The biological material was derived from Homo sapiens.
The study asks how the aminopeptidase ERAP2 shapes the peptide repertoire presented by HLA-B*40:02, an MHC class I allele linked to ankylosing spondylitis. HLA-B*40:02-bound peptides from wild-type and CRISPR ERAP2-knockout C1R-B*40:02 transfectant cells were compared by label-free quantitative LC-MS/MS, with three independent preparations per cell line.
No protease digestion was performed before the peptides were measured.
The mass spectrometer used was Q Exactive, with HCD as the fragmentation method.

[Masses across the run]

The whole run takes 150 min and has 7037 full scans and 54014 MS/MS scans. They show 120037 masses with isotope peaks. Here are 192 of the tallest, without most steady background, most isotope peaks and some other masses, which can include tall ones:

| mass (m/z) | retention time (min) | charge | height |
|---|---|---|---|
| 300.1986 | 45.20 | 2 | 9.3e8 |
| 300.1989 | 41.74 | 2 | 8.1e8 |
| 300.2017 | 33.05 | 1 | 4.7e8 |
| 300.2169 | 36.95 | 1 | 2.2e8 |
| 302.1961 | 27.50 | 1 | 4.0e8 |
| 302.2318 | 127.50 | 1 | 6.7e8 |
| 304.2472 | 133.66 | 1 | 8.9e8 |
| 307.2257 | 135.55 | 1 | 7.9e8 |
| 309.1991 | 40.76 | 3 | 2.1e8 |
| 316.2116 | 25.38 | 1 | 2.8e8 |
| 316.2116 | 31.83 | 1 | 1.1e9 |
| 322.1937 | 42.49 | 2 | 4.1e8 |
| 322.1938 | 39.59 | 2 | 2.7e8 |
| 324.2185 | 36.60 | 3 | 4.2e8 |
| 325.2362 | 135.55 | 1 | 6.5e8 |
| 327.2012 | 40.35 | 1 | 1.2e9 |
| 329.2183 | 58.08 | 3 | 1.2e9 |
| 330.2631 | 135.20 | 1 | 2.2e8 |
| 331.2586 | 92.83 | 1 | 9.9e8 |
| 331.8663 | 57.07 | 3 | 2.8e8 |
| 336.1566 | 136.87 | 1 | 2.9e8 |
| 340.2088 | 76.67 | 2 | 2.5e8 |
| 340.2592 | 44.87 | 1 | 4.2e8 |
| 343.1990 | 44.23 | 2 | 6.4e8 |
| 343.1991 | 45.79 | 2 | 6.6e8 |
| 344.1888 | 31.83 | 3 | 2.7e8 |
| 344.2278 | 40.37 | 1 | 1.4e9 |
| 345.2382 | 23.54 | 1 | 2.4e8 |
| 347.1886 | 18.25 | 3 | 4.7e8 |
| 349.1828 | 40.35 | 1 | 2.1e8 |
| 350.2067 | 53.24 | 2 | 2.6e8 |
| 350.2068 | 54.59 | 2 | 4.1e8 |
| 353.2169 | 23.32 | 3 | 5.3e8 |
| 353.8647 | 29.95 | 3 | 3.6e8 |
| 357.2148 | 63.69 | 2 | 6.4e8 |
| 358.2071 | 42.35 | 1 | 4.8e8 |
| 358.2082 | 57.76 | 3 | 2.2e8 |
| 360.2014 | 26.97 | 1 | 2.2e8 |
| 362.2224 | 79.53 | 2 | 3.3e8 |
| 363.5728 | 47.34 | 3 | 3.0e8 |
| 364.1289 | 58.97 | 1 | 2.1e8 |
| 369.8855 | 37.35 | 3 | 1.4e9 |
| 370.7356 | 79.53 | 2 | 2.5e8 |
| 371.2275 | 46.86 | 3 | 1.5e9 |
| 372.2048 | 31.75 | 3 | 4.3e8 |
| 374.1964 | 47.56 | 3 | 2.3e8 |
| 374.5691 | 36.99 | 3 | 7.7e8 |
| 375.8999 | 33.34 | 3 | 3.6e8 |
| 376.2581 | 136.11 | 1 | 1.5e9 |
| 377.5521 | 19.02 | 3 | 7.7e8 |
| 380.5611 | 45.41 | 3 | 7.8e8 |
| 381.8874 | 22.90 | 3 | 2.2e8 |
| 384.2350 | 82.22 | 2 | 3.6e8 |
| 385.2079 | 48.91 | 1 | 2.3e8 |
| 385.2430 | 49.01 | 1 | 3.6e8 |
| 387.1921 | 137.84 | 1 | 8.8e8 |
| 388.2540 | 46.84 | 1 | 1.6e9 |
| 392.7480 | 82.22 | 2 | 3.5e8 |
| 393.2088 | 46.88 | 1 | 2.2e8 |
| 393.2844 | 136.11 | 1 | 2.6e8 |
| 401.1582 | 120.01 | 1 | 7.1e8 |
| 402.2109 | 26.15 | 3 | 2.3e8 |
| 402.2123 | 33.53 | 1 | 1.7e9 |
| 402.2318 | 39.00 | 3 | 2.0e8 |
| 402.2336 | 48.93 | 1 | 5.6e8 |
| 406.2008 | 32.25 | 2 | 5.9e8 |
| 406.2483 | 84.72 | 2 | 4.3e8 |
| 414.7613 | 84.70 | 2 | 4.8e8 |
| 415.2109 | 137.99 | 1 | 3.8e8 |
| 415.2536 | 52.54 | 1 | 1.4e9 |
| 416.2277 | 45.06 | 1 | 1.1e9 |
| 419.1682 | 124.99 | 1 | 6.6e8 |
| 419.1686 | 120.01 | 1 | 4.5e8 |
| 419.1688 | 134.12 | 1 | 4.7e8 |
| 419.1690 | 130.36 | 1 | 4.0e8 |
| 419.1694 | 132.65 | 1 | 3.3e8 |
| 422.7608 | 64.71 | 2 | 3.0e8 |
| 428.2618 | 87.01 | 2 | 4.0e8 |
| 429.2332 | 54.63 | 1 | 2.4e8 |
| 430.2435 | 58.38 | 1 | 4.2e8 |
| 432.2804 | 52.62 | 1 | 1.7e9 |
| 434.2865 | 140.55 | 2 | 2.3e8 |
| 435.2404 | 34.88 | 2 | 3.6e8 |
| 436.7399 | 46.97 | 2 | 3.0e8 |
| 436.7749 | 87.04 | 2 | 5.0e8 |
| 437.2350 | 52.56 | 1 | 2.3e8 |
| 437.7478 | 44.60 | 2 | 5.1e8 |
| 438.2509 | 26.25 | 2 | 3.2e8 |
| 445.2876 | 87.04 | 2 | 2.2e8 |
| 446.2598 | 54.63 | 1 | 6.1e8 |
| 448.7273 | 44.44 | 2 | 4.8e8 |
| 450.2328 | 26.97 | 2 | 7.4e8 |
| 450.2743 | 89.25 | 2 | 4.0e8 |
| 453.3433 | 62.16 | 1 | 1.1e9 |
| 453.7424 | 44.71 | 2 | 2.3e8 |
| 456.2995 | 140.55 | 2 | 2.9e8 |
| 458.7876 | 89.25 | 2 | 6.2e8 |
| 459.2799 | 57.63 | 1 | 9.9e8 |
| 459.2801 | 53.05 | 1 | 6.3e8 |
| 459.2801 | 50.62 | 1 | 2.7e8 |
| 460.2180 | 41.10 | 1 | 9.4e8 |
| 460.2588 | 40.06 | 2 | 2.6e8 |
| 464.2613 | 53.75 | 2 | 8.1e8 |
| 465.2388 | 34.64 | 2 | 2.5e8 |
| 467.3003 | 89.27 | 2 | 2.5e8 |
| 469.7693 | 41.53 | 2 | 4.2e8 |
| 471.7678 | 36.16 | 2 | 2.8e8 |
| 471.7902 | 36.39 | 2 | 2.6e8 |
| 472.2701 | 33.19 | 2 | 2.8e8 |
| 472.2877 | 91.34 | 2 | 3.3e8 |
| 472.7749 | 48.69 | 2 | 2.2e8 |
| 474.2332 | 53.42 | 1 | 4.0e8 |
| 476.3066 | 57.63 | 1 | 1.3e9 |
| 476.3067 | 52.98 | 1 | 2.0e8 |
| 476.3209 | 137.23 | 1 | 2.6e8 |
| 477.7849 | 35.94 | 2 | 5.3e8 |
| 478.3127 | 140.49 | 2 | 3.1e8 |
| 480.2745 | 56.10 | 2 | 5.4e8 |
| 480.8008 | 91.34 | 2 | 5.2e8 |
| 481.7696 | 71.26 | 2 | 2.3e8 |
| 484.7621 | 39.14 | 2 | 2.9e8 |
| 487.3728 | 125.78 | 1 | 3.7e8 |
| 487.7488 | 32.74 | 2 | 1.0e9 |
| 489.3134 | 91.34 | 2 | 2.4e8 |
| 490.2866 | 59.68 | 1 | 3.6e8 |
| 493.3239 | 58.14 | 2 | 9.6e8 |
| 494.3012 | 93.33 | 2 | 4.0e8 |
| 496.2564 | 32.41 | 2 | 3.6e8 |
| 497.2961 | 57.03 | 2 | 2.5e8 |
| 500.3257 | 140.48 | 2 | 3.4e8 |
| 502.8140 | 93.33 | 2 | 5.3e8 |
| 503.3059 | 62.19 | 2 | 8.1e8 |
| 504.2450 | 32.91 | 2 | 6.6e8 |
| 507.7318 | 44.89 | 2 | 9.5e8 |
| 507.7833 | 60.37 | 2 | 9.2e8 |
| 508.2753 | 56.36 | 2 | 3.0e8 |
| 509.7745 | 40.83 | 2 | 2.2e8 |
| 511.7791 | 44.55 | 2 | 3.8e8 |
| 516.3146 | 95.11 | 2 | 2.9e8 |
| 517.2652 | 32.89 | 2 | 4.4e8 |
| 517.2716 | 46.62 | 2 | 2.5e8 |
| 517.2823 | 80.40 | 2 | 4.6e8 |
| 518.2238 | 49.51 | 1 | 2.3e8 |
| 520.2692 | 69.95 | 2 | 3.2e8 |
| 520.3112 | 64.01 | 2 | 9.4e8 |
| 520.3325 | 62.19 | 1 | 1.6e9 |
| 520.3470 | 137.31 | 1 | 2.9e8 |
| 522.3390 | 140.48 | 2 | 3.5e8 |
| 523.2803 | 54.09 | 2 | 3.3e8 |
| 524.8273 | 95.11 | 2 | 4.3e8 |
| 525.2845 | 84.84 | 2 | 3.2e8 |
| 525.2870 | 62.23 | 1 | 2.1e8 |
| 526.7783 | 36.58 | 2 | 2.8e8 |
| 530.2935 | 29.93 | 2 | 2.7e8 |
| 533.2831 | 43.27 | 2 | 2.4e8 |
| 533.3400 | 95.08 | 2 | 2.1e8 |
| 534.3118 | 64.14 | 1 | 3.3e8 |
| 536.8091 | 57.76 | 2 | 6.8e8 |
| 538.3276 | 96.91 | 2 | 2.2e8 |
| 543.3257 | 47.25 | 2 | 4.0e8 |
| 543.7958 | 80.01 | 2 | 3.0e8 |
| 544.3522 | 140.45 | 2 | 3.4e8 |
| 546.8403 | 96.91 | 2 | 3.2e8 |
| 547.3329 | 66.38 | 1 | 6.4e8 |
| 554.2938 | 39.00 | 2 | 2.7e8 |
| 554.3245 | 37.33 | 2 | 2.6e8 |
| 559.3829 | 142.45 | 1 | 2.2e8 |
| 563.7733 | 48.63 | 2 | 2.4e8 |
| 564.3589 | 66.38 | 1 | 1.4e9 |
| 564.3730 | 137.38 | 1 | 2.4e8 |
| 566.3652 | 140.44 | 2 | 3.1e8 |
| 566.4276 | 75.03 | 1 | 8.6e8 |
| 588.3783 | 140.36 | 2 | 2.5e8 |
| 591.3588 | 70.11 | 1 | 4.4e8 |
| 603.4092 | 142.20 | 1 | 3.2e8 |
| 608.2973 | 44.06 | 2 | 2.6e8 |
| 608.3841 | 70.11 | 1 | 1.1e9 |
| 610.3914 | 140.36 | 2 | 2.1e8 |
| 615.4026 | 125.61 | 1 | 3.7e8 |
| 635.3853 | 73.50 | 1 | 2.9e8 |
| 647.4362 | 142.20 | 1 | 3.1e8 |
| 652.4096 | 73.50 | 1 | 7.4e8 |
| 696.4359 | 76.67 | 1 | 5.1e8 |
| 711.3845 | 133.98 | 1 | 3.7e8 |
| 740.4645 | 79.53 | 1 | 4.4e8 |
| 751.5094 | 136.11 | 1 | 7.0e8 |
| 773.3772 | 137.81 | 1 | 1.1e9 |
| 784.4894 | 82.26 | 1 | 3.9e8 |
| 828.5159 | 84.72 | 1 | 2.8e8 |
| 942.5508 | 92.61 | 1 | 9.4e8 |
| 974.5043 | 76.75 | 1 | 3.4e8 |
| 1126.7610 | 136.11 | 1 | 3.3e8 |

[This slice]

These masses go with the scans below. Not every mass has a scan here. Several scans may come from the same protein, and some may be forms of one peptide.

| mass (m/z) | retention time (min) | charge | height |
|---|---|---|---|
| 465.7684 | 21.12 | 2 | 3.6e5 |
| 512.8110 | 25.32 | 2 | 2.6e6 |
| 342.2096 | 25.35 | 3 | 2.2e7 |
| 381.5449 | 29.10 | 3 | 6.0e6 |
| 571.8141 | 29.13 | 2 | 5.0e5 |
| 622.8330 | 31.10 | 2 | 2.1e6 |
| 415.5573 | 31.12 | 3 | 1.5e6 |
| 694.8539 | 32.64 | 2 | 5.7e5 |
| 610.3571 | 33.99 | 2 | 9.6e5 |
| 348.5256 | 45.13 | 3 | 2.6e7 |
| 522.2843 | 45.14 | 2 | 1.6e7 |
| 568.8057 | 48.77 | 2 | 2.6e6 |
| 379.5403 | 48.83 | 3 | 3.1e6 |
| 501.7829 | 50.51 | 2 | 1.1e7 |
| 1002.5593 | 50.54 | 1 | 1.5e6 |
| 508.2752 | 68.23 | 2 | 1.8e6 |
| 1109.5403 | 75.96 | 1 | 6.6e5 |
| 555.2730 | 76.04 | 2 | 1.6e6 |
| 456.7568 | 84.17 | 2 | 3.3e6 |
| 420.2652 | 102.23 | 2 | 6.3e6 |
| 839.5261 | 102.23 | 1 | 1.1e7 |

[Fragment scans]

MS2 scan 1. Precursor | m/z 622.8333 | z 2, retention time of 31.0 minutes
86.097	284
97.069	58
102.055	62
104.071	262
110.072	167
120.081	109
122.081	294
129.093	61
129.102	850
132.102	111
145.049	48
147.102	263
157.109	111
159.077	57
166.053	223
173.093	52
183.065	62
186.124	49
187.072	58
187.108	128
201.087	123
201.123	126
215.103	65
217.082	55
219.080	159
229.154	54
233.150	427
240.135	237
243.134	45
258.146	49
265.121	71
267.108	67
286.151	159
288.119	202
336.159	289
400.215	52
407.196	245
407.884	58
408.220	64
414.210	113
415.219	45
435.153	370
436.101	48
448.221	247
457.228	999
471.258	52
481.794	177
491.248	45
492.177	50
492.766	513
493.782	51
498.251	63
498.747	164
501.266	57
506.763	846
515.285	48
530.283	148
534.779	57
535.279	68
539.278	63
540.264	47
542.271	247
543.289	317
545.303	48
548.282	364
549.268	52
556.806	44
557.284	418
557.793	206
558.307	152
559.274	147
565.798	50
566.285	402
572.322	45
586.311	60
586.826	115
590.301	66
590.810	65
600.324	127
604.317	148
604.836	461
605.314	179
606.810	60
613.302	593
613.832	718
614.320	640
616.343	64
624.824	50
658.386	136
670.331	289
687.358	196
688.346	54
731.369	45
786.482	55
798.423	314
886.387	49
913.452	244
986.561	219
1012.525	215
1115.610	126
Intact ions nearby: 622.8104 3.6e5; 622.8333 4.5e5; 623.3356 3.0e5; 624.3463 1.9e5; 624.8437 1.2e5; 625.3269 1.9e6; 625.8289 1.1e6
Annotated peaks: 457.228 -> b8²⁺ | 506.763 -> b9²⁺ | 613.832 -> parent-H2O²⁺ | 614.320 -> parent-NH3²⁺ | 613.302 -> b5 | 233.150 -> y2 | 557.284 -> b10²⁺ | 548.282 -> b10-H2O²⁺ | 798.423 -> b7 | 670.331 -> b6 | 86.097 -> imm(L/I) | 542.271 -> b4 | 448.221 -> b8-H2O²⁺ | 913.452 -> b8 | 1012.525 -> b9 | 286.151 -> b2 | 558.307 -> y5-NH3 | 187.108 -> internal-DV-CO | 201.123 -> internal-VT | 414.210 -> b3 | 132.102 -> y1 | 215.103 -> internal-DV | 498.251 -> b9-NH3²⁺ | 102.055 -> imm(E) | 471.258 -> y9-H2O²⁺ | 186.124 -> internal-GK
Peptide: REQQAGKDVTL (near certain, 99%)
Protein: Methenyltetrahydrofolate synthase domain-containing protein (MTHFSD, Q2M296)

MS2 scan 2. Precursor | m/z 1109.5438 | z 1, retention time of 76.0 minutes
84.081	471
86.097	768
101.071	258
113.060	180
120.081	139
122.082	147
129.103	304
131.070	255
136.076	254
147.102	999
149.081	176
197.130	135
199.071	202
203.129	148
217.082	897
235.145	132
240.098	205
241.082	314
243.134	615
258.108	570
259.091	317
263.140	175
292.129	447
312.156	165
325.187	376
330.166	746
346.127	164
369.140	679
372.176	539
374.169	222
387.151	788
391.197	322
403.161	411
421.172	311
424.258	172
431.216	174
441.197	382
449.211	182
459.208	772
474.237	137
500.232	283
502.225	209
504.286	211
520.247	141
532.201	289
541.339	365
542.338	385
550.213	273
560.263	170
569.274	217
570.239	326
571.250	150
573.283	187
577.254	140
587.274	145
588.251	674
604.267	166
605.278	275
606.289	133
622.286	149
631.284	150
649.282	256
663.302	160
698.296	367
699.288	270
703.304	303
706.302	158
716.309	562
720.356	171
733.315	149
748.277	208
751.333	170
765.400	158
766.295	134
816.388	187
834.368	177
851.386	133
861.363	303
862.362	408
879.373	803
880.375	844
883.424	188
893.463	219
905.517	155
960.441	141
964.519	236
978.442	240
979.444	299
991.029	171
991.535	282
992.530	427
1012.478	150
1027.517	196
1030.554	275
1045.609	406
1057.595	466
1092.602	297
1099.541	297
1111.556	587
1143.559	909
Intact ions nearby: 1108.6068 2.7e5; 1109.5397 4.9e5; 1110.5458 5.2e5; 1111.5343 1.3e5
Annotated peaks: 217.082 -> b2 | 880.375 -> b7+i | 879.373 -> b7 | 387.151 -> internal-EEQ | 459.208 -> b4 | 86.097 -> imm(L/I) | 330.166 -> b3 | 369.140 -> internal-EEQ-H2O | 588.251 -> b5 | 716.309 -> b6 | 372.176 -> internal-EIE | 403.161 -> internal-EQY-H2O | 441.197 -> b4-H2O | 698.296 -> b6-H2O | 570.239 -> b5-H2O | 391.197 -> internal-QYV | 421.172 -> internal-EQY | 861.363 -> b7-H2O | 500.232 -> internal-IEEQ | 550.213 -> internal-EEQY | 699.288 -> b6-NH3 | 101.071 -> imm(Q) | 136.076 -> imm(Y) | 978.442 -> b8 | 893.463 -> y7 | 431.216 -> a4
Peptide: SEIEEQYVL (very likely, 90%)
Protein: Zinc finger protein 518A (ZNF518A, Q6AHZ1)

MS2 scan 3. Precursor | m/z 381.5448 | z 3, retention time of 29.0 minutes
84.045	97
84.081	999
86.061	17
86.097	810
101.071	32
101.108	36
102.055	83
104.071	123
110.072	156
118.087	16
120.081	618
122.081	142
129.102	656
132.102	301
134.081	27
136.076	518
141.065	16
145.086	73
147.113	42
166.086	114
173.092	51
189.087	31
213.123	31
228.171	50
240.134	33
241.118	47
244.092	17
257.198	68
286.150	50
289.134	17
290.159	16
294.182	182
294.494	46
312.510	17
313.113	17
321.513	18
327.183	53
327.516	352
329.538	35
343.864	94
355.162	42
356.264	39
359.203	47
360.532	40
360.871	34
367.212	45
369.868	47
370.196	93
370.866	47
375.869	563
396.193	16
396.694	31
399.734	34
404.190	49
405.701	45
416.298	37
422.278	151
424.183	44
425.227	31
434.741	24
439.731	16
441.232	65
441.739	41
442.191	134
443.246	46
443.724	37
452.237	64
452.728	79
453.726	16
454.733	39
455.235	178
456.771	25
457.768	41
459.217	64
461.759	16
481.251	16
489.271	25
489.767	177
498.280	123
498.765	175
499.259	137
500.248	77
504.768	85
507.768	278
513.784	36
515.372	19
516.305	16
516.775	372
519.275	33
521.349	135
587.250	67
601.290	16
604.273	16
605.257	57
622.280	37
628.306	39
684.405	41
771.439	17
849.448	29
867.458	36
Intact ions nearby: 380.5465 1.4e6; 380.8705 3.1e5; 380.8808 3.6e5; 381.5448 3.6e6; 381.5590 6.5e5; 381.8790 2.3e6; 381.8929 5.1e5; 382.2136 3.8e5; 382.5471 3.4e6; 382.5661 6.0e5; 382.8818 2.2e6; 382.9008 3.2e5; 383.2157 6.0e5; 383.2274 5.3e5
Annotated peaks: 84.081 -> imm(K-NH3) | 120.081 -> imm(F) | 375.869 -> parent-NH3³⁺ | 136.076 -> imm(Y) | 507.768 -> y8²⁺ | 294.182 -> y2 | 498.765 -> y8-H2O²⁺ | 422.278 -> y3 | 499.259 -> y8-NH3²⁺ | 521.349 -> y4 | 442.191 -> b4-NH3 | 166.086 -> y1 | 84.045 -> imm(E-H2O) | 102.055 -> imm(E) | 459.217 -> b4 | 605.257 -> b5-NH3 | 241.118 -> b2-NH3 | 443.246 -> y7²⁺ | 355.162 -> b3-NH3 | 684.405 -> y5 | 356.264 -> internal-VKK | 622.280 -> b5 | 867.458 -> y7-H2O | 101.108 -> a1 | 240.134 -> b2-H2O | 425.227 -> b7²⁺ | 849.448 -> b7 | 489.271 -> b8²⁺ | 771.439 -> y6 | 604.273 -> b5-H2O
Peptide: KENSYVKKF (near certain, 99%)
Protein: Tropomodulin-1 (TMOD1, P28289)

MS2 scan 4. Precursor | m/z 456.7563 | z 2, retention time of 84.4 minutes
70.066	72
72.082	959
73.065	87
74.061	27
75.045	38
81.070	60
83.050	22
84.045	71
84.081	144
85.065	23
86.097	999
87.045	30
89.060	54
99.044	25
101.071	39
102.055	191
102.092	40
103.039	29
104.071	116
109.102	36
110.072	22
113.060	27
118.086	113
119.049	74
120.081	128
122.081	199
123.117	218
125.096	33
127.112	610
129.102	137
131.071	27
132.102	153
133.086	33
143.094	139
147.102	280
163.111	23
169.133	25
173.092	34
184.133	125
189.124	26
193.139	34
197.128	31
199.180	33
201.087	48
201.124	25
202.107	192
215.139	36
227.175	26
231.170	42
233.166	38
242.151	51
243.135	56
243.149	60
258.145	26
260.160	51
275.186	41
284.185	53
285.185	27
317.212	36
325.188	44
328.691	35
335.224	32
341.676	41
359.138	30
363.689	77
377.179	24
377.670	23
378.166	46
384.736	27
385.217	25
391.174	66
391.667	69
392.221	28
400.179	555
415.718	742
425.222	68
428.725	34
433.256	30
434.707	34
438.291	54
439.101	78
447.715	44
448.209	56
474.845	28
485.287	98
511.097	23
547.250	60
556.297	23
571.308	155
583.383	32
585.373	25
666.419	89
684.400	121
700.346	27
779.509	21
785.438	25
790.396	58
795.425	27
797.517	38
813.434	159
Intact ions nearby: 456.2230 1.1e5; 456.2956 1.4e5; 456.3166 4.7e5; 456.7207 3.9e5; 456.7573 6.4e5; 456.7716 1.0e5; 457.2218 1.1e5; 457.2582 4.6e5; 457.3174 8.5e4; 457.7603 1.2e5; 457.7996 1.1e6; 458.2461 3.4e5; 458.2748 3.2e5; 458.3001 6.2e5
Annotated peaks: 86.097 -> imm(L/I) | 72.082 -> imm(V) | 102.055 -> imm(E) | 813.434 -> y7 | 571.308 -> y5 | 684.400 -> y6 | 118.086 -> y1 | 70.066 -> imm(P) | 84.045 -> imm(E-H2O) | 215.139 -> y2 | 197.128 -> y2-H2O | 795.425 -> b7 | 201.124 -> a2
Peptide: VELLENPV (long shot, 30%)
Protein: Transmembrane protein 132B (TMEM132B, Q14DG7), if the peptide is right

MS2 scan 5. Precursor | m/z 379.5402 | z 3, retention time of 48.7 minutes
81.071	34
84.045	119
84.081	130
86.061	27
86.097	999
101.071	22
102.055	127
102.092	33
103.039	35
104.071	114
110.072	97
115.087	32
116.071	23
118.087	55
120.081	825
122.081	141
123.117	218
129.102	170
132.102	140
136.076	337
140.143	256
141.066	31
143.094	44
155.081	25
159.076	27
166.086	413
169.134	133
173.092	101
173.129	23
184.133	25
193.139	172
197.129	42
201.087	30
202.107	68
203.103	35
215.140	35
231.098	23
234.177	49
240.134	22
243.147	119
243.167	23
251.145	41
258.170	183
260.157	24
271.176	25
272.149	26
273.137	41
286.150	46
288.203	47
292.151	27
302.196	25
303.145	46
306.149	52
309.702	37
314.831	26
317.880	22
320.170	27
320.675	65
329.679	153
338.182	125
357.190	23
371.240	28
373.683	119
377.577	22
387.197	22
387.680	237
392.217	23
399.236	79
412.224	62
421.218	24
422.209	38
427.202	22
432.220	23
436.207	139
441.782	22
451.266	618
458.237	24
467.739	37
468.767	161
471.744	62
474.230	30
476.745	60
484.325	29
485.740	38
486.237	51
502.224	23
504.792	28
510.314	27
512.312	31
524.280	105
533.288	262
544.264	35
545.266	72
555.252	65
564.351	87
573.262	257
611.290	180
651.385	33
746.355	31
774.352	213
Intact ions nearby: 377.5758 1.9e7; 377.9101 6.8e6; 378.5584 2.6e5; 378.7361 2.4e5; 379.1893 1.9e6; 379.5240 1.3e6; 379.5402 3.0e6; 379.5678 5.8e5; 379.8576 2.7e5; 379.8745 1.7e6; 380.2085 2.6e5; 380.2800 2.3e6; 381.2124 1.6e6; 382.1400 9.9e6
Annotated peaks: 86.097 -> imm(L/I) | 451.266 -> y3 | 136.076 -> imm(Y) | 533.288 -> y8²⁺ | 573.262 -> b5 | 468.767 -> y7²⁺ | 132.102 -> y1 | 102.055 -> imm(E) | 84.045 -> imm(E-H2O) | 524.280 -> y8-H2O²⁺ | 173.092 -> a2 | 564.351 -> y4 | 545.266 -> a5 | 555.252 -> b5-H2O | 288.203 -> y2 | 651.385 -> y5 | 201.087 -> b2 | 271.176 -> y2-NH3 | 502.224 -> internal-ERES | 357.190 -> b3
Peptide: AERESIYRL (likely, 80%); or AERESLYRL (long shot, 15%)
Mass alone cannot separate the I and L versions.
Protein: [F-actin]-monooxygenase MICAL3 (MICAL3, Q7RTP6) (or a close relative)

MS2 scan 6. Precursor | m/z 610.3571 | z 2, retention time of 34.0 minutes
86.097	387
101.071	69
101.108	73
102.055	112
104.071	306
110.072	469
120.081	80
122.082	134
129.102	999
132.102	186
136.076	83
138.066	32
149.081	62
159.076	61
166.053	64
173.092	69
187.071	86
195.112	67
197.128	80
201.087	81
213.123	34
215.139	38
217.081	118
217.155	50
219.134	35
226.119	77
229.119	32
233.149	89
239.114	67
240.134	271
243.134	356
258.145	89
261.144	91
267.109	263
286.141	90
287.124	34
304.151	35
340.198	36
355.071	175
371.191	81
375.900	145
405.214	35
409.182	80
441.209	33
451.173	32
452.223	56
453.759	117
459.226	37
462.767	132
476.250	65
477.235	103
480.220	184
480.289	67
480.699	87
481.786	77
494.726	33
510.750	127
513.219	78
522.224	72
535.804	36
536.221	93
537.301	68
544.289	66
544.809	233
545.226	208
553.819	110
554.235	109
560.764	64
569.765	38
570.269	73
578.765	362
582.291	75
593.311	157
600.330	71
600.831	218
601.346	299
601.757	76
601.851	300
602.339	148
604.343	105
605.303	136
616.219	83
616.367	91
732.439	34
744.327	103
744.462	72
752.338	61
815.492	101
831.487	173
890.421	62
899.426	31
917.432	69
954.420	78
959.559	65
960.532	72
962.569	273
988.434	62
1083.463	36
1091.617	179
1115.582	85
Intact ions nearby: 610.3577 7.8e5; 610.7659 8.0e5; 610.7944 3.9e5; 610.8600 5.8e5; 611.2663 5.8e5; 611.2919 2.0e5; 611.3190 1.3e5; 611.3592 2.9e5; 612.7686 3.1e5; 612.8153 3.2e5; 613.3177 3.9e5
Annotated peaks: 86.097 -> imm(L/I) | 243.134 -> y2-H2O | 601.851 -> parent-NH3²⁺ | 601.346 -> parent-H2O²⁺ | 962.569 -> y8 | 240.134 -> b2-H2O | 544.809 -> b9²⁺ | 132.102 -> y1 | 1091.617 -> y9 | 102.055 -> imm(E) | 604.343 -> b5 | 815.492 -> y7 | 616.367 -> y5 | 261.144 -> y2 | 258.145 -> b2 | 371.191 -> y3-H2O | 120.081 -> imm(F) | 481.786 -> y8²⁺ | 101.108 -> a1 | 744.462 -> y6 | 101.071 -> imm(Q) | 537.301 -> y9-H2O²⁺ | 480.289 -> b8²⁺ | 959.559 -> b8 | 476.250 -> b4 | 459.226 -> b4-NH3 | 535.804 -> b9-H2O²⁺ | 405.214 -> b3 | 732.439 -> b6
Peptide: KEFAKKVQEL (near certain, 99%)
Protein: Exocyst complex component 5 (EXOC5, O00471)

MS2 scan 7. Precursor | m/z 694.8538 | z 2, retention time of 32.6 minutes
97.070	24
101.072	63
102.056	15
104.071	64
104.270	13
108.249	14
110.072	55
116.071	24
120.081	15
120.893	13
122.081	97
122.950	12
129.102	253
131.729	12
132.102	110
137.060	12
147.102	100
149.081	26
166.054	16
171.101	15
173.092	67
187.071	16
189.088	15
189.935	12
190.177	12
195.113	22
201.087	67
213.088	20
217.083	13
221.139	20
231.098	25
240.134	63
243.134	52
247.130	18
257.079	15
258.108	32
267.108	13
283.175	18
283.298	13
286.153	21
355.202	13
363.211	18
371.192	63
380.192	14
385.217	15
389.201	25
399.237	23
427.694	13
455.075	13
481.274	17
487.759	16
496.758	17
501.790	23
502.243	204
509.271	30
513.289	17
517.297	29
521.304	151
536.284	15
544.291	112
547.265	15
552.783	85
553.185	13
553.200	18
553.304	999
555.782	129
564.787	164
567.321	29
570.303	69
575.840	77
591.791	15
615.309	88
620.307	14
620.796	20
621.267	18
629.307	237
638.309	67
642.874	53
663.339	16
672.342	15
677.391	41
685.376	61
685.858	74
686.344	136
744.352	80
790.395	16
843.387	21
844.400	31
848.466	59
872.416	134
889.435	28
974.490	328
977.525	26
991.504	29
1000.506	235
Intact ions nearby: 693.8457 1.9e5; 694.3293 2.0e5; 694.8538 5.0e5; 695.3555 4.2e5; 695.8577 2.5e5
Annotated peaks: 629.307 -> b10²⁺ | 1000.506 -> b8 | 564.787 -> b9²⁺ | 686.344 -> parent-NH3²⁺ | 872.416 -> b7 | 555.782 -> b9-H2O²⁺ | 132.102 -> y1 | 615.309 -> b5 | 744.352 -> b6 | 101.072 -> imm(Q) | 371.192 -> y3-H2O | 243.134 -> y2-H2O | 517.297 -> y4 | 389.201 -> y3 | 399.237 -> b3 | 286.153 -> b2 | 620.796 -> b10-NH3²⁺ | 385.217 -> internal-QKQ | 102.056 -> imm(E) | 620.307 -> b10-H2O²⁺
Peptide: RELSEEQKQEI (near certain, 99%)
Protein: Centrin-3 (CETN3, O15182)

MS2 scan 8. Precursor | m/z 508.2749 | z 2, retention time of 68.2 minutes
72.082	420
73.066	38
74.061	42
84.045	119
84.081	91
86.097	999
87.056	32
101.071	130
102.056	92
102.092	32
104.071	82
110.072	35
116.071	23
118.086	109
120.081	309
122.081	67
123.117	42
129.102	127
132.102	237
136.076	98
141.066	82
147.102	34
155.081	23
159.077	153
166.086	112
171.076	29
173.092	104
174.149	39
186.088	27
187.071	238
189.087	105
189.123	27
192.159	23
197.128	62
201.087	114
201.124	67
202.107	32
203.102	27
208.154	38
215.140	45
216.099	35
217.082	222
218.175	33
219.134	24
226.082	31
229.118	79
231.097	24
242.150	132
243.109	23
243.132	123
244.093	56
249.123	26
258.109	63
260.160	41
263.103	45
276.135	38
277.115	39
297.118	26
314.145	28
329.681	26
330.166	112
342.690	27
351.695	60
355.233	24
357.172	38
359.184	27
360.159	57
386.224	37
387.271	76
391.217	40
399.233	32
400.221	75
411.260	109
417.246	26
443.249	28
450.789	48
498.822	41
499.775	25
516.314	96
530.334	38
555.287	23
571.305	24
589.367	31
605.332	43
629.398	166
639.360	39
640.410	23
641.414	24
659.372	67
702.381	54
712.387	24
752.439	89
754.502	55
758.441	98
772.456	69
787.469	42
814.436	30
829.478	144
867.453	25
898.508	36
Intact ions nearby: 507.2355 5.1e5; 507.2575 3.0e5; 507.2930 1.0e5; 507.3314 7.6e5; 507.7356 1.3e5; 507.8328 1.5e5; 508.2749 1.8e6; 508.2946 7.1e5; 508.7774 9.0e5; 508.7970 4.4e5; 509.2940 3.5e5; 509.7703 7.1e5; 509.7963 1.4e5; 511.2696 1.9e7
Annotated peaks: 86.097 -> imm(L/I) | 72.082 -> imm(V) | 187.071 -> b2 | 629.398 -> y5 | 159.077 -> a2 | 829.478 -> y7 | 84.045 -> imm(E-H2O) | 118.086 -> y1 | 758.441 -> y6 | 516.314 -> y4 | 102.056 -> imm(E) | 387.271 -> y3 | 258.109 -> b3 | 399.233 -> internal-ELR
Peptide: GEAELELRV (very likely, 95%)
Protein: [F-actin]-monooxygenase MICAL3 (MICAL3, Q7RTP6)

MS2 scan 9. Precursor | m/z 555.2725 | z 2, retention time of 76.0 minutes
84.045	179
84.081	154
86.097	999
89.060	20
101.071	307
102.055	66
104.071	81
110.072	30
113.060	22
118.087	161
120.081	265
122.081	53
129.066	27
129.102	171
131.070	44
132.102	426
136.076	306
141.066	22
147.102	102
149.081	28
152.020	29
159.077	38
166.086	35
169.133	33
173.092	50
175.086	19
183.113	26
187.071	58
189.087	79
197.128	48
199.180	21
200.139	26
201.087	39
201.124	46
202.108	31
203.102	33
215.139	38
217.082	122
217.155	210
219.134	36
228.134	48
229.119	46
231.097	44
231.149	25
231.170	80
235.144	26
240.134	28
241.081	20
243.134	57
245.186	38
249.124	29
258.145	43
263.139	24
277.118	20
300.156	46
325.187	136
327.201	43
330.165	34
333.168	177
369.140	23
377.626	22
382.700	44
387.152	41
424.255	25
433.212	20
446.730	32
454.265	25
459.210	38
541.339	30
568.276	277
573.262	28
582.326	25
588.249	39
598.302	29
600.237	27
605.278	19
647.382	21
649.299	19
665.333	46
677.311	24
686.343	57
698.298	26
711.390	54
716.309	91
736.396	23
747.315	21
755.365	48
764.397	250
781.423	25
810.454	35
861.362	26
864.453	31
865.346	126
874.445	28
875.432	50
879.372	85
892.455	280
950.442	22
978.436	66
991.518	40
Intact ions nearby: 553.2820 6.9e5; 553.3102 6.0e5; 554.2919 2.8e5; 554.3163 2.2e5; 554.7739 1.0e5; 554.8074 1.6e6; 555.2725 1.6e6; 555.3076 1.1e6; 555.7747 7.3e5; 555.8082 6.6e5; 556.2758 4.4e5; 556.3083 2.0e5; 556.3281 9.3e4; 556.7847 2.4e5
The same neutral mass as scan 2, in a different charge state and at about the same time. Shared peaks include scan 2's b2, b3, b4, b5, b6, b7 and b8.
Annotated peaks: 86.097 -> imm(L/I) | 132.102 -> y1 | 101.071 -> imm(Q) | 136.076 -> imm(Y) | 84.045 -> imm(E-H2O) | 217.082 -> b2 | 716.309 -> b6 | 879.372 -> b7 | 231.170 -> y2 | 189.087 -> a2 | 102.055 -> imm(E) | 978.436 -> b8 | 387.152 -> internal-EEQ | 588.249 -> b5 | 459.210 -> b4 | 330.165 -> b3 | 698.298 -> b6-H2O | 861.362 -> b7-H2O | 369.140 -> internal-EEQ-H2O | 950.442 -> a8
Peptide: SEIEEQYVL (near certain, 99%)
Protein: Zinc finger protein 518A (ZNF518A, Q6AHZ1)
Probably mixed in: KEYFPVQVV (2+), giving 118.087 -> y1 | 217.155 -> y2 | 258.145 -> b2 | 568.276 -> b4 | 665.333 -> b5 | 764.397 -> b6 | 892.455 -> b7 | 991.518 -> b8

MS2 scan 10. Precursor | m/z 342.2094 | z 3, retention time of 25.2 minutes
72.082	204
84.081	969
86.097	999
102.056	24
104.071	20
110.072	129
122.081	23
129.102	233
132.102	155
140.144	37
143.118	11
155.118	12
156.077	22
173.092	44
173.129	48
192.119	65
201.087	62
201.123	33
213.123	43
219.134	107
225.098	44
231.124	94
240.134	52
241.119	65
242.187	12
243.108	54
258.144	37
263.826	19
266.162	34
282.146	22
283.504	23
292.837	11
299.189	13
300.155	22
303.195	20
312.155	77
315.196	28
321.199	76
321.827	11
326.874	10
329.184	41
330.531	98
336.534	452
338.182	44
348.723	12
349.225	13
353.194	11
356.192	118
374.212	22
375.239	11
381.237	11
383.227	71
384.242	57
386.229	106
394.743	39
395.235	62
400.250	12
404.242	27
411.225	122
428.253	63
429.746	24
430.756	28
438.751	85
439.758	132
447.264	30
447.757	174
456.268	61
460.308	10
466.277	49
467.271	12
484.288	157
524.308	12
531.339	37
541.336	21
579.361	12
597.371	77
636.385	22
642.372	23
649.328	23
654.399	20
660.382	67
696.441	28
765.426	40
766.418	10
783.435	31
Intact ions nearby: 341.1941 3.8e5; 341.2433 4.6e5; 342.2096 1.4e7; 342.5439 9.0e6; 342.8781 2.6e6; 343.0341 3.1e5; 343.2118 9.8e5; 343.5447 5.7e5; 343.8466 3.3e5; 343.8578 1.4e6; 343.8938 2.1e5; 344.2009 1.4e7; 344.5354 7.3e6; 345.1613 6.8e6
Annotated peaks: 86.097 -> imm(L/I) | 84.081 -> imm(K-NH3) | 336.534 -> parent-NH3³⁺ | 72.082 -> imm(V) | 484.288 -> y4 | 132.102 -> y1 | 439.758 -> y8-H2O²⁺ | 110.072 -> imm(H) | 411.225 -> b4-NH3 | 356.192 -> y3 | 219.134 -> y2 | 438.751 -> b8-NH3²⁺ | 597.371 -> y5 | 312.155 -> b3-NH3 | 241.119 -> b2-NH3 | 428.253 -> b4 | 395.235 -> b7-NH3²⁺ | 201.087 -> internal-EA | 384.242 -> y7²⁺ | 240.134 -> b2-H2O | 466.277 -> y4-H2O | 338.182 -> y3-H2O | 173.092 -> internal-EA-CO | 225.098 -> internal-HS | 329.184 -> b3 | 394.743 -> b7-H2O²⁺ | 258.144 -> b2 | 266.162 -> internal-KH | 201.123 -> y2-H2O | 447.264 -> b8²⁺ | 696.441 -> y6 | 102.056 -> imm(E) | 300.155 -> internal-EAV | 282.146 -> internal-EAV-H2O | 541.336 -> b5 | 299.189 -> y5²⁺ | 579.361 -> y5-H2O | 524.308 -> b5-NH3 | 242.187 -> internal-IK | 348.723 -> y6²⁺ | 375.239 -> y7-H2O²⁺ | 353.194 -> internal-KHS
Peptide: KEAVIKHSL (near certain, 99%)
Protein: Pumilio homolog 3 (PUM3, Q15397)

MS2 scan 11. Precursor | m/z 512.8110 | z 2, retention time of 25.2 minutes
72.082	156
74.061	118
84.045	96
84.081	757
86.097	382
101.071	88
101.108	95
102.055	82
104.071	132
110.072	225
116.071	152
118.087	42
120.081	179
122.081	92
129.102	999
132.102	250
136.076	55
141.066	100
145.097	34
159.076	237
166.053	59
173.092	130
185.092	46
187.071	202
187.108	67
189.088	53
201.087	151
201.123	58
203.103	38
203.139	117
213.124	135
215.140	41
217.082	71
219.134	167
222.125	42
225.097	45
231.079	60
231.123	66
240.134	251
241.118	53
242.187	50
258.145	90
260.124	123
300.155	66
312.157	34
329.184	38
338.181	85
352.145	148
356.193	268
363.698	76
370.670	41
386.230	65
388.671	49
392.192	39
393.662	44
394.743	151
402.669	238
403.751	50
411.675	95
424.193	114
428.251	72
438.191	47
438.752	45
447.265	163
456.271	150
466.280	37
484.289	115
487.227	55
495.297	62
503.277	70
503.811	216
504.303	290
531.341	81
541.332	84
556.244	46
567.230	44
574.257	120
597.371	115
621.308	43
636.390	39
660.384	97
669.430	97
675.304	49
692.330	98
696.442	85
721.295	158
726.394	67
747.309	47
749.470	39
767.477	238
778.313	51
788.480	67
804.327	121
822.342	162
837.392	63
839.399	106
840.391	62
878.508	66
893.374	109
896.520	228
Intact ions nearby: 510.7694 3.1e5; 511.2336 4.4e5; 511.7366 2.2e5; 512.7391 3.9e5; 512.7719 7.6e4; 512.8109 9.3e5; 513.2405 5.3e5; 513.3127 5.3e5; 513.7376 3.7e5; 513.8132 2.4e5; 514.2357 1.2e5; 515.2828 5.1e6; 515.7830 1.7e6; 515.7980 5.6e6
Same neutral mass as scan 10, in a different charge state and at about the same time. The peaks in common include that scan's b5, b8²⁺, y1, y2, y3, y4, y5 and y6.
Annotated peaks: 84.081 -> imm(K-NH3) | 86.097 -> imm(L/I) | 504.303 -> parent-NH3²⁺ | 356.193 -> y3 | 240.134 -> b2-H2O | 132.102 -> y1 | 767.477 -> y7 | 896.520 -> y8 | 110.072 -> imm(H) | 503.811 -> parent-H2O²⁺ | 219.134 -> y2 | 447.265 -> b8²⁺ | 72.082 -> imm(V) | 394.743 -> b7-H2O²⁺ | 484.289 -> y4 | 597.371 -> y5 | 669.430 -> b6 | 84.045 -> imm(E-H2O) | 101.108 -> a1 | 258.145 -> b2 | 696.442 -> y6 | 338.181 -> y3-H2O | 541.332 -> b5 | 102.055 -> imm(E) | 428.251 -> b4 | 788.480 -> b7-H2O | 300.155 -> internal-EAV | 878.508 -> y8-H2O | 201.123 -> y2-H2O | 241.118 -> b2-NH3 | 403.751 -> b7²⁺ | 438.752 -> b8-NH3²⁺ | 749.470 -> y7-H2O | 329.184 -> b3 | 466.280 -> y4-H2O | 312.157 -> b3-NH3
Peptide: KEAVIKHSL (near certain, 99%)
Protein: Pumilio homolog 3 (PUM3, Q15397)

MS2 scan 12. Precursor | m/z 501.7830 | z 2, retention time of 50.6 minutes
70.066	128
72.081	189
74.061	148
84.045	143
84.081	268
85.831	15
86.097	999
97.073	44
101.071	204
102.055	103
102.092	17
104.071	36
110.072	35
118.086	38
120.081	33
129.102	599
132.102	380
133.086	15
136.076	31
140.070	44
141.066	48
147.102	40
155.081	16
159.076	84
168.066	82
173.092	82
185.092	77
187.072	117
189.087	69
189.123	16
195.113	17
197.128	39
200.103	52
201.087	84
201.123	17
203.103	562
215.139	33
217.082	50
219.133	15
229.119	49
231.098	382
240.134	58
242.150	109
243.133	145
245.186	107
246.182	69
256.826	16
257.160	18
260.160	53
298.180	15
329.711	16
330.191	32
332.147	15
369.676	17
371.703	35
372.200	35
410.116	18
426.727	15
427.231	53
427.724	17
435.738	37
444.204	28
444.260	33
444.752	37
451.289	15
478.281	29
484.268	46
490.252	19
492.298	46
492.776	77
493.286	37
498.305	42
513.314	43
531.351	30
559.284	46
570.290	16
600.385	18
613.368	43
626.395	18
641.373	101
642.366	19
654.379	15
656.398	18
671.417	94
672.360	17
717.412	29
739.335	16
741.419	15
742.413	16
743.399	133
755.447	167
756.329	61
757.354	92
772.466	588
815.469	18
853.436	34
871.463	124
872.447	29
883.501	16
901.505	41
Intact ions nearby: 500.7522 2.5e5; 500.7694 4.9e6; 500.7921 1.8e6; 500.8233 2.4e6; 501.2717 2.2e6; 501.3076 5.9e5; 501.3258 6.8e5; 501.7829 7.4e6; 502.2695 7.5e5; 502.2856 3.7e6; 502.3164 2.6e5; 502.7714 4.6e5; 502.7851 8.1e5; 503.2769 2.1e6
Annotated peaks: 86.097 -> imm(L/I) | 772.466 -> y7 | 203.103 -> a2 | 231.098 -> b2 | 132.102 -> y1 | 101.071 -> imm(Q) | 755.447 -> y7-NH3 | 74.061 -> a1 | 243.133 -> y2-NH3 | 84.045 -> imm(E-H2O) | 743.399 -> b7 | 871.463 -> b8 | 242.150 -> y2-H2O | 102.055 -> imm(E) | 671.417 -> y6 | 173.092 -> internal-TA | 492.776 -> parent-H2O²⁺ | 427.231 -> b8-H2O²⁺ | 260.160 -> y2 | 200.103 -> internal-AQ | 559.284 -> b5 | 901.505 -> y8 | 372.200 -> b7²⁺ | 853.436 -> b8-H2O | 600.385 -> y5 | 427.724 -> b8-NH3²⁺ | 672.360 -> b6 | 155.081 -> internal-TA-H2O | 883.501 -> y8-H2O | 332.147 -> b3
Peptide: TETARIAQL (near certain, 99%)
Protein: Tudor domain-containing protein 7 (TDRD7, Q8NHU6)

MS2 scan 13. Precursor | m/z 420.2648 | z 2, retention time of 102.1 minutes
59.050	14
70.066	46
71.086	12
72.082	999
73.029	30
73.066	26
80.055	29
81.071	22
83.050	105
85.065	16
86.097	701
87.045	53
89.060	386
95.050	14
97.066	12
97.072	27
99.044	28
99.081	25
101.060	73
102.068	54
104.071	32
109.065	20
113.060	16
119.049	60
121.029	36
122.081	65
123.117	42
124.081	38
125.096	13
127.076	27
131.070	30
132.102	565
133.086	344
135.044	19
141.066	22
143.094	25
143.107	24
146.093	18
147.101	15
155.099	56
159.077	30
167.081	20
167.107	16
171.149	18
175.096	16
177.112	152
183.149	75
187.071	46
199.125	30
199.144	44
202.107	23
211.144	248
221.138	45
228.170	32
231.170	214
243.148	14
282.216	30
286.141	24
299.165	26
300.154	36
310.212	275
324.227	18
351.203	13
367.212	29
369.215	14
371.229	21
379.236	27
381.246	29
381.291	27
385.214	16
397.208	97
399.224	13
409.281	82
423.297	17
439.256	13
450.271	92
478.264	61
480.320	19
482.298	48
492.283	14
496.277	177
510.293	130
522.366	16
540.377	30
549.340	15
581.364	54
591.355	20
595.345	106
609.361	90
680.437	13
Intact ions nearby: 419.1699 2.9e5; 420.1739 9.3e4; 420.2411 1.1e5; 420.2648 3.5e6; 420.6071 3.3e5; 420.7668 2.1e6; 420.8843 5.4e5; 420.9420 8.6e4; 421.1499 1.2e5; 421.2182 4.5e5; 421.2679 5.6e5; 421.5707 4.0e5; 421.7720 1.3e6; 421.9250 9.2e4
Annotated peaks: 72.082 -> imm(V) | 86.097 -> imm(L/I) | 132.102 -> y1 | 310.212 -> internal-PLV | 211.144 -> internal-IP | 231.170 -> y2 | 510.293 -> b5 | 397.208 -> b4 | 609.361 -> b6 | 409.281 -> internal-PLVV | 183.149 -> internal-IP-CO | 581.364 -> a6 | 482.298 -> a5 | 187.071 -> b2 | 70.066 -> imm(P) | 199.144 -> internal-VV | 300.154 -> b3 | 540.377 -> y5 | 159.077 -> a2 | 591.355 -> b6-H2O | 171.149 -> internal-VV-CO | 324.227 -> internal-IPL | 423.297 -> internal-IPLV | 492.283 -> b5-H2O | 369.215 -> a4 | 439.256 -> internal-DIPL
Peptide: ADIPLVVL (near certain, 98%)
Protein: Tudor domain-containing protein 7 (TDRD7, Q8NHU6)

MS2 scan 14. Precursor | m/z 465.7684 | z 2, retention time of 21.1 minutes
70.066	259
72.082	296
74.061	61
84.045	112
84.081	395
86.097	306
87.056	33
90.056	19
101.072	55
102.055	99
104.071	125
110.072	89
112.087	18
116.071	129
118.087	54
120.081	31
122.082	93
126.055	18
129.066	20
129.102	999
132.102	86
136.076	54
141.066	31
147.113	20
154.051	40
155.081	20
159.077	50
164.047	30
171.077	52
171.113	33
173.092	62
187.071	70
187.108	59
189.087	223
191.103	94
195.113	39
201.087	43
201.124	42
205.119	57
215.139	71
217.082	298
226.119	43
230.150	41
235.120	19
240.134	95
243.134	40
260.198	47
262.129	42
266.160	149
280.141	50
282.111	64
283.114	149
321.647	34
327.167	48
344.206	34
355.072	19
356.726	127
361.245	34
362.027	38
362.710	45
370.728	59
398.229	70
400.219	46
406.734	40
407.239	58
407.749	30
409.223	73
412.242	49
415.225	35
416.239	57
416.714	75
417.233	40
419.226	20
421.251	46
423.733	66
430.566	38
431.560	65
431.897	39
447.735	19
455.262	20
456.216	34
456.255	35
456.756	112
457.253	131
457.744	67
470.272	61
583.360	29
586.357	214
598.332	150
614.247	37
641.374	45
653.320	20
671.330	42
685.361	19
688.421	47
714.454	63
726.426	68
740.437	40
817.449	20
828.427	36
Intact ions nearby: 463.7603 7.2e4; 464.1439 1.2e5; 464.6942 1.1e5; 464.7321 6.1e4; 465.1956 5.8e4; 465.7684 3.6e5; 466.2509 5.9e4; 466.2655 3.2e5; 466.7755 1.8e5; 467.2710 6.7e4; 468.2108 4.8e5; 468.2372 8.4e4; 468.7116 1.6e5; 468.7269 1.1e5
Annotated peaks: 84.081 -> imm(K-NH3) | 86.097 -> imm(L/I) | 217.082 -> b2 | 70.066 -> imm(P) | 189.087 -> a2 | 586.357 -> y5 | 457.253 -> parent-NH3²⁺ | 84.045 -> imm(E-H2O) | 102.055 -> imm(E) | 132.102 -> y1 | 714.454 -> y6 | 74.061 -> imm(T) | 101.072 -> imm(Q) | 327.167 -> b3-H2O | 260.198 -> y2 | 400.219 -> b7²⁺ | 671.330 -> b6 | 361.245 -> y3 | 455.262 -> internal-KPQT | 653.320 -> b6-H2O
Peptide: SEKPQTKL (very likely, 95%)
Protein: Transcription factor E2-alpha (TCF3, P15923) (or a close relative)

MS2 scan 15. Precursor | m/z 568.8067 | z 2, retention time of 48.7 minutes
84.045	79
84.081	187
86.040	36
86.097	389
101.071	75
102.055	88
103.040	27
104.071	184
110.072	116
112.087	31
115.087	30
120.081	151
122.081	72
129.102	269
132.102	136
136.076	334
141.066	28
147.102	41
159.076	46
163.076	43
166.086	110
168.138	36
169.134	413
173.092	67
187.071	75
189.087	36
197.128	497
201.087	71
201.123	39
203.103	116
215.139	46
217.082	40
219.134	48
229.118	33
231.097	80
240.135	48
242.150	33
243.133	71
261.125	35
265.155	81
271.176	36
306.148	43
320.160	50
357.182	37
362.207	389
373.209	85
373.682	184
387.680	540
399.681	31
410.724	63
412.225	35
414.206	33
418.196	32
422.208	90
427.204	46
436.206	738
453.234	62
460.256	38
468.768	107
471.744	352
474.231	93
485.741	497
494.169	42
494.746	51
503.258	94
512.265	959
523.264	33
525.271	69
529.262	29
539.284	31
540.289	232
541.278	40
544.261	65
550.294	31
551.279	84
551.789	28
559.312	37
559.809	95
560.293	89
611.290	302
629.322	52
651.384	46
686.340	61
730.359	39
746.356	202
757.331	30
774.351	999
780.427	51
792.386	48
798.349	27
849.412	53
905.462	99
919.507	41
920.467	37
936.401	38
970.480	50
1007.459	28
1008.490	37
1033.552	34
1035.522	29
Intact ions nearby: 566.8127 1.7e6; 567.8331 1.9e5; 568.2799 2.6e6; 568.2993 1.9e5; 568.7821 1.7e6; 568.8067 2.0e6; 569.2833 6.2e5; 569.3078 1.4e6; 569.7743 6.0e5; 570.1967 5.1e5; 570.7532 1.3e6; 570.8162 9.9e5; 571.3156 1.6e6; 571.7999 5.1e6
Annotated peaks: 86.097 -> imm(L/I) | 136.076 -> imm(Y) | 132.102 -> y1 | 468.768 -> y7²⁺ | 503.258 -> b8²⁺ | 560.293 -> parent-NH3²⁺ | 102.055 -> imm(E) | 84.045 -> imm(E-H2O) | 201.087 -> b2 | 173.092 -> a2 | 686.340 -> b6 | 849.412 -> b7 | 780.427 -> y6 | 494.746 -> b8-NH3²⁺ | 651.384 -> y5 | 919.507 -> y7-NH3 | 460.256 -> y7-NH3²⁺ | 271.176 -> y2-NH3 | 112.087 -> imm(R-NH3)
Peptide: AERESIYRL (likely, 75%); or AERESLYRL (long shot, 15%)
Mass alone cannot separate the I and L versions.
Protein: [F-actin]-monooxygenase MICAL3 (MICAL3, Q7RTP6) (or a close relative)
Probably mixed in: TESRHYPVF (2+), giving 166.086 -> y1 | 231.097 -> b2 | 265.155 -> y2 | 362.207 -> y3 | 474.231 -> b4 | 525.271 -> y4 | 611.290 -> b5 | 774.351 -> b6 | 905.462 -> y7 | 970.480 -> b8

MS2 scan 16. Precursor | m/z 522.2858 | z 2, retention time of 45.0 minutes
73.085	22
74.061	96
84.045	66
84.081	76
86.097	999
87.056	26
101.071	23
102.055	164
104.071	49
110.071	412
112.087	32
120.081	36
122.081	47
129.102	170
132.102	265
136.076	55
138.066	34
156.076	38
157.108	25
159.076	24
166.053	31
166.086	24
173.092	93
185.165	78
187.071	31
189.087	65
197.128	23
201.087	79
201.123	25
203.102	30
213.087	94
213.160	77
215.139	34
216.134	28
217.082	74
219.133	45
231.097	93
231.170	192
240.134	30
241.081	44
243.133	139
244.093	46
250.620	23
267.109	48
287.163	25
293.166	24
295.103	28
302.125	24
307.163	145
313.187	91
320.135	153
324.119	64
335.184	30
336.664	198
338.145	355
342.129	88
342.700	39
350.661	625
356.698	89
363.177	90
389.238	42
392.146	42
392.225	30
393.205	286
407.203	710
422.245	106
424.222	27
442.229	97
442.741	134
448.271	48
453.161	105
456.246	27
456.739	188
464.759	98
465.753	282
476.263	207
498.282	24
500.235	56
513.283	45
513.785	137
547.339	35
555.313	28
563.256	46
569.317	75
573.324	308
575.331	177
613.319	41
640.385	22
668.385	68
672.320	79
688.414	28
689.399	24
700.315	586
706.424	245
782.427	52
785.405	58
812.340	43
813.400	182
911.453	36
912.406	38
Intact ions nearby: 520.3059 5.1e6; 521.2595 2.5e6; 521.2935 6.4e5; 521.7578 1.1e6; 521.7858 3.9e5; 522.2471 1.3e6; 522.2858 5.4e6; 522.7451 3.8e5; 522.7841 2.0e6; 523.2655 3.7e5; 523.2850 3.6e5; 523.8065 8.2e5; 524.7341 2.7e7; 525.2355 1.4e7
Annotated peaks: 86.097 -> imm(L/I) | 407.203 -> b8²⁺ | 350.661 -> b7²⁺ | 700.315 -> b7 | 110.071 -> imm(H) | 338.145 -> b3 | 132.102 -> y1 | 706.424 -> y7 | 476.263 -> internal-PAGHL | 231.170 -> y2 | 456.739 -> b9²⁺ | 813.400 -> b8 | 575.331 -> internal-PAGHLV | 102.055 -> imm(E) | 320.135 -> b3-H2O | 422.245 -> y8²⁺ | 173.092 -> a2 | 363.177 -> internal-HPAG | 672.320 -> a7 | 201.087 -> b2 | 213.160 -> y2-H2O | 84.045 -> imm(E-H2O) | 785.405 -> a8 | 267.109 -> internal-EH | 563.256 -> b6 | 513.283 -> parent-H2O²⁺
Peptide: AEHPAGHLVL (near certain, 99%)
Protein: Pumilio homolog 3 (PUM3, Q15397)

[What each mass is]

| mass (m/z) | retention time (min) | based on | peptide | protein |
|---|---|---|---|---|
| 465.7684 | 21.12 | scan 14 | SEKPQTKL | TCF3 (or a close relative) |
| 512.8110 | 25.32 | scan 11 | KEAVIKHSL | PUM3 |
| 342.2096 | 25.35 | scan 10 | KEAVIKHSL | PUM3 |
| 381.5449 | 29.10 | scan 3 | KENSYVKKF | TMOD1 |
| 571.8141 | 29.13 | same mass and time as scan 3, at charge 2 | KENSYVKKF | TMOD1 |
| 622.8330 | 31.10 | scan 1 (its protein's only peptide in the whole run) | REQQAGKDVTL | MTHFSD (rests on one peptide) |
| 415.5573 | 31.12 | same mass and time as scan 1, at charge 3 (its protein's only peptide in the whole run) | REQQAGKDVTL | MTHFSD (rests on one peptide) |
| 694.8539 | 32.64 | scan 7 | RELSEEQKQEI | CETN3 |
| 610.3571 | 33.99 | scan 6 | KEFAKKVQEL | EXOC5 |
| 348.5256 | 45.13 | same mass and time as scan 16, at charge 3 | AEHPAGHLVL | PUM3 |
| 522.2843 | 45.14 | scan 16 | AEHPAGHLVL | PUM3 |
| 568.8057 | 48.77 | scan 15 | AERESIYRL (I or L uncertain) | MICAL3 (or a close relative) |
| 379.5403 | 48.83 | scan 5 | AERESIYRL (I or L uncertain) | MICAL3 (or a close relative) |
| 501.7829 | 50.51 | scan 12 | TETARIAQL | TDRD7 |
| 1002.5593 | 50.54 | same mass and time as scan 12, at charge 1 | TETARIAQL | TDRD7 |
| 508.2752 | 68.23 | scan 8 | GEAELELRV | MICAL3 |
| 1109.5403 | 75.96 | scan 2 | SEIEEQYVL | ZNF518A |
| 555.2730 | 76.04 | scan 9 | SEIEEQYVL | ZNF518A |
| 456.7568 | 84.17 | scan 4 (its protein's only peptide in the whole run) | VELLENPV (only a guess) | TMEM132B, if the peptide is right (rests on one peptide) |
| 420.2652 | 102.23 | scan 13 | ADIPLVVL | TDRD7 |
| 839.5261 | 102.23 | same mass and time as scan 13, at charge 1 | ADIPLVVL | TDRD7 |

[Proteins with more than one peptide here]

- Scans 5, 8 and 15: 2 peptides of [F-actin]-monooxygenase MICAL3 (MICAL3, Q7RTP6). These scans cover residues 439-447 and 1125-1133 of its 2002 residues. 1 of the peptides could also come from a close relative.
- Scans 10, 11 and 16: 2 peptides of Pumilio homolog 3 (PUM3, Q15397). These scans cover residues 319-327 and 549-558 of its 648 residues.
- Scans 12 and 13: 2 peptides of Tudor domain-containing protein 7 (TDRD7, Q8NHU6). These scans cover residues 78-86 and 612-619 of its 1098 residues.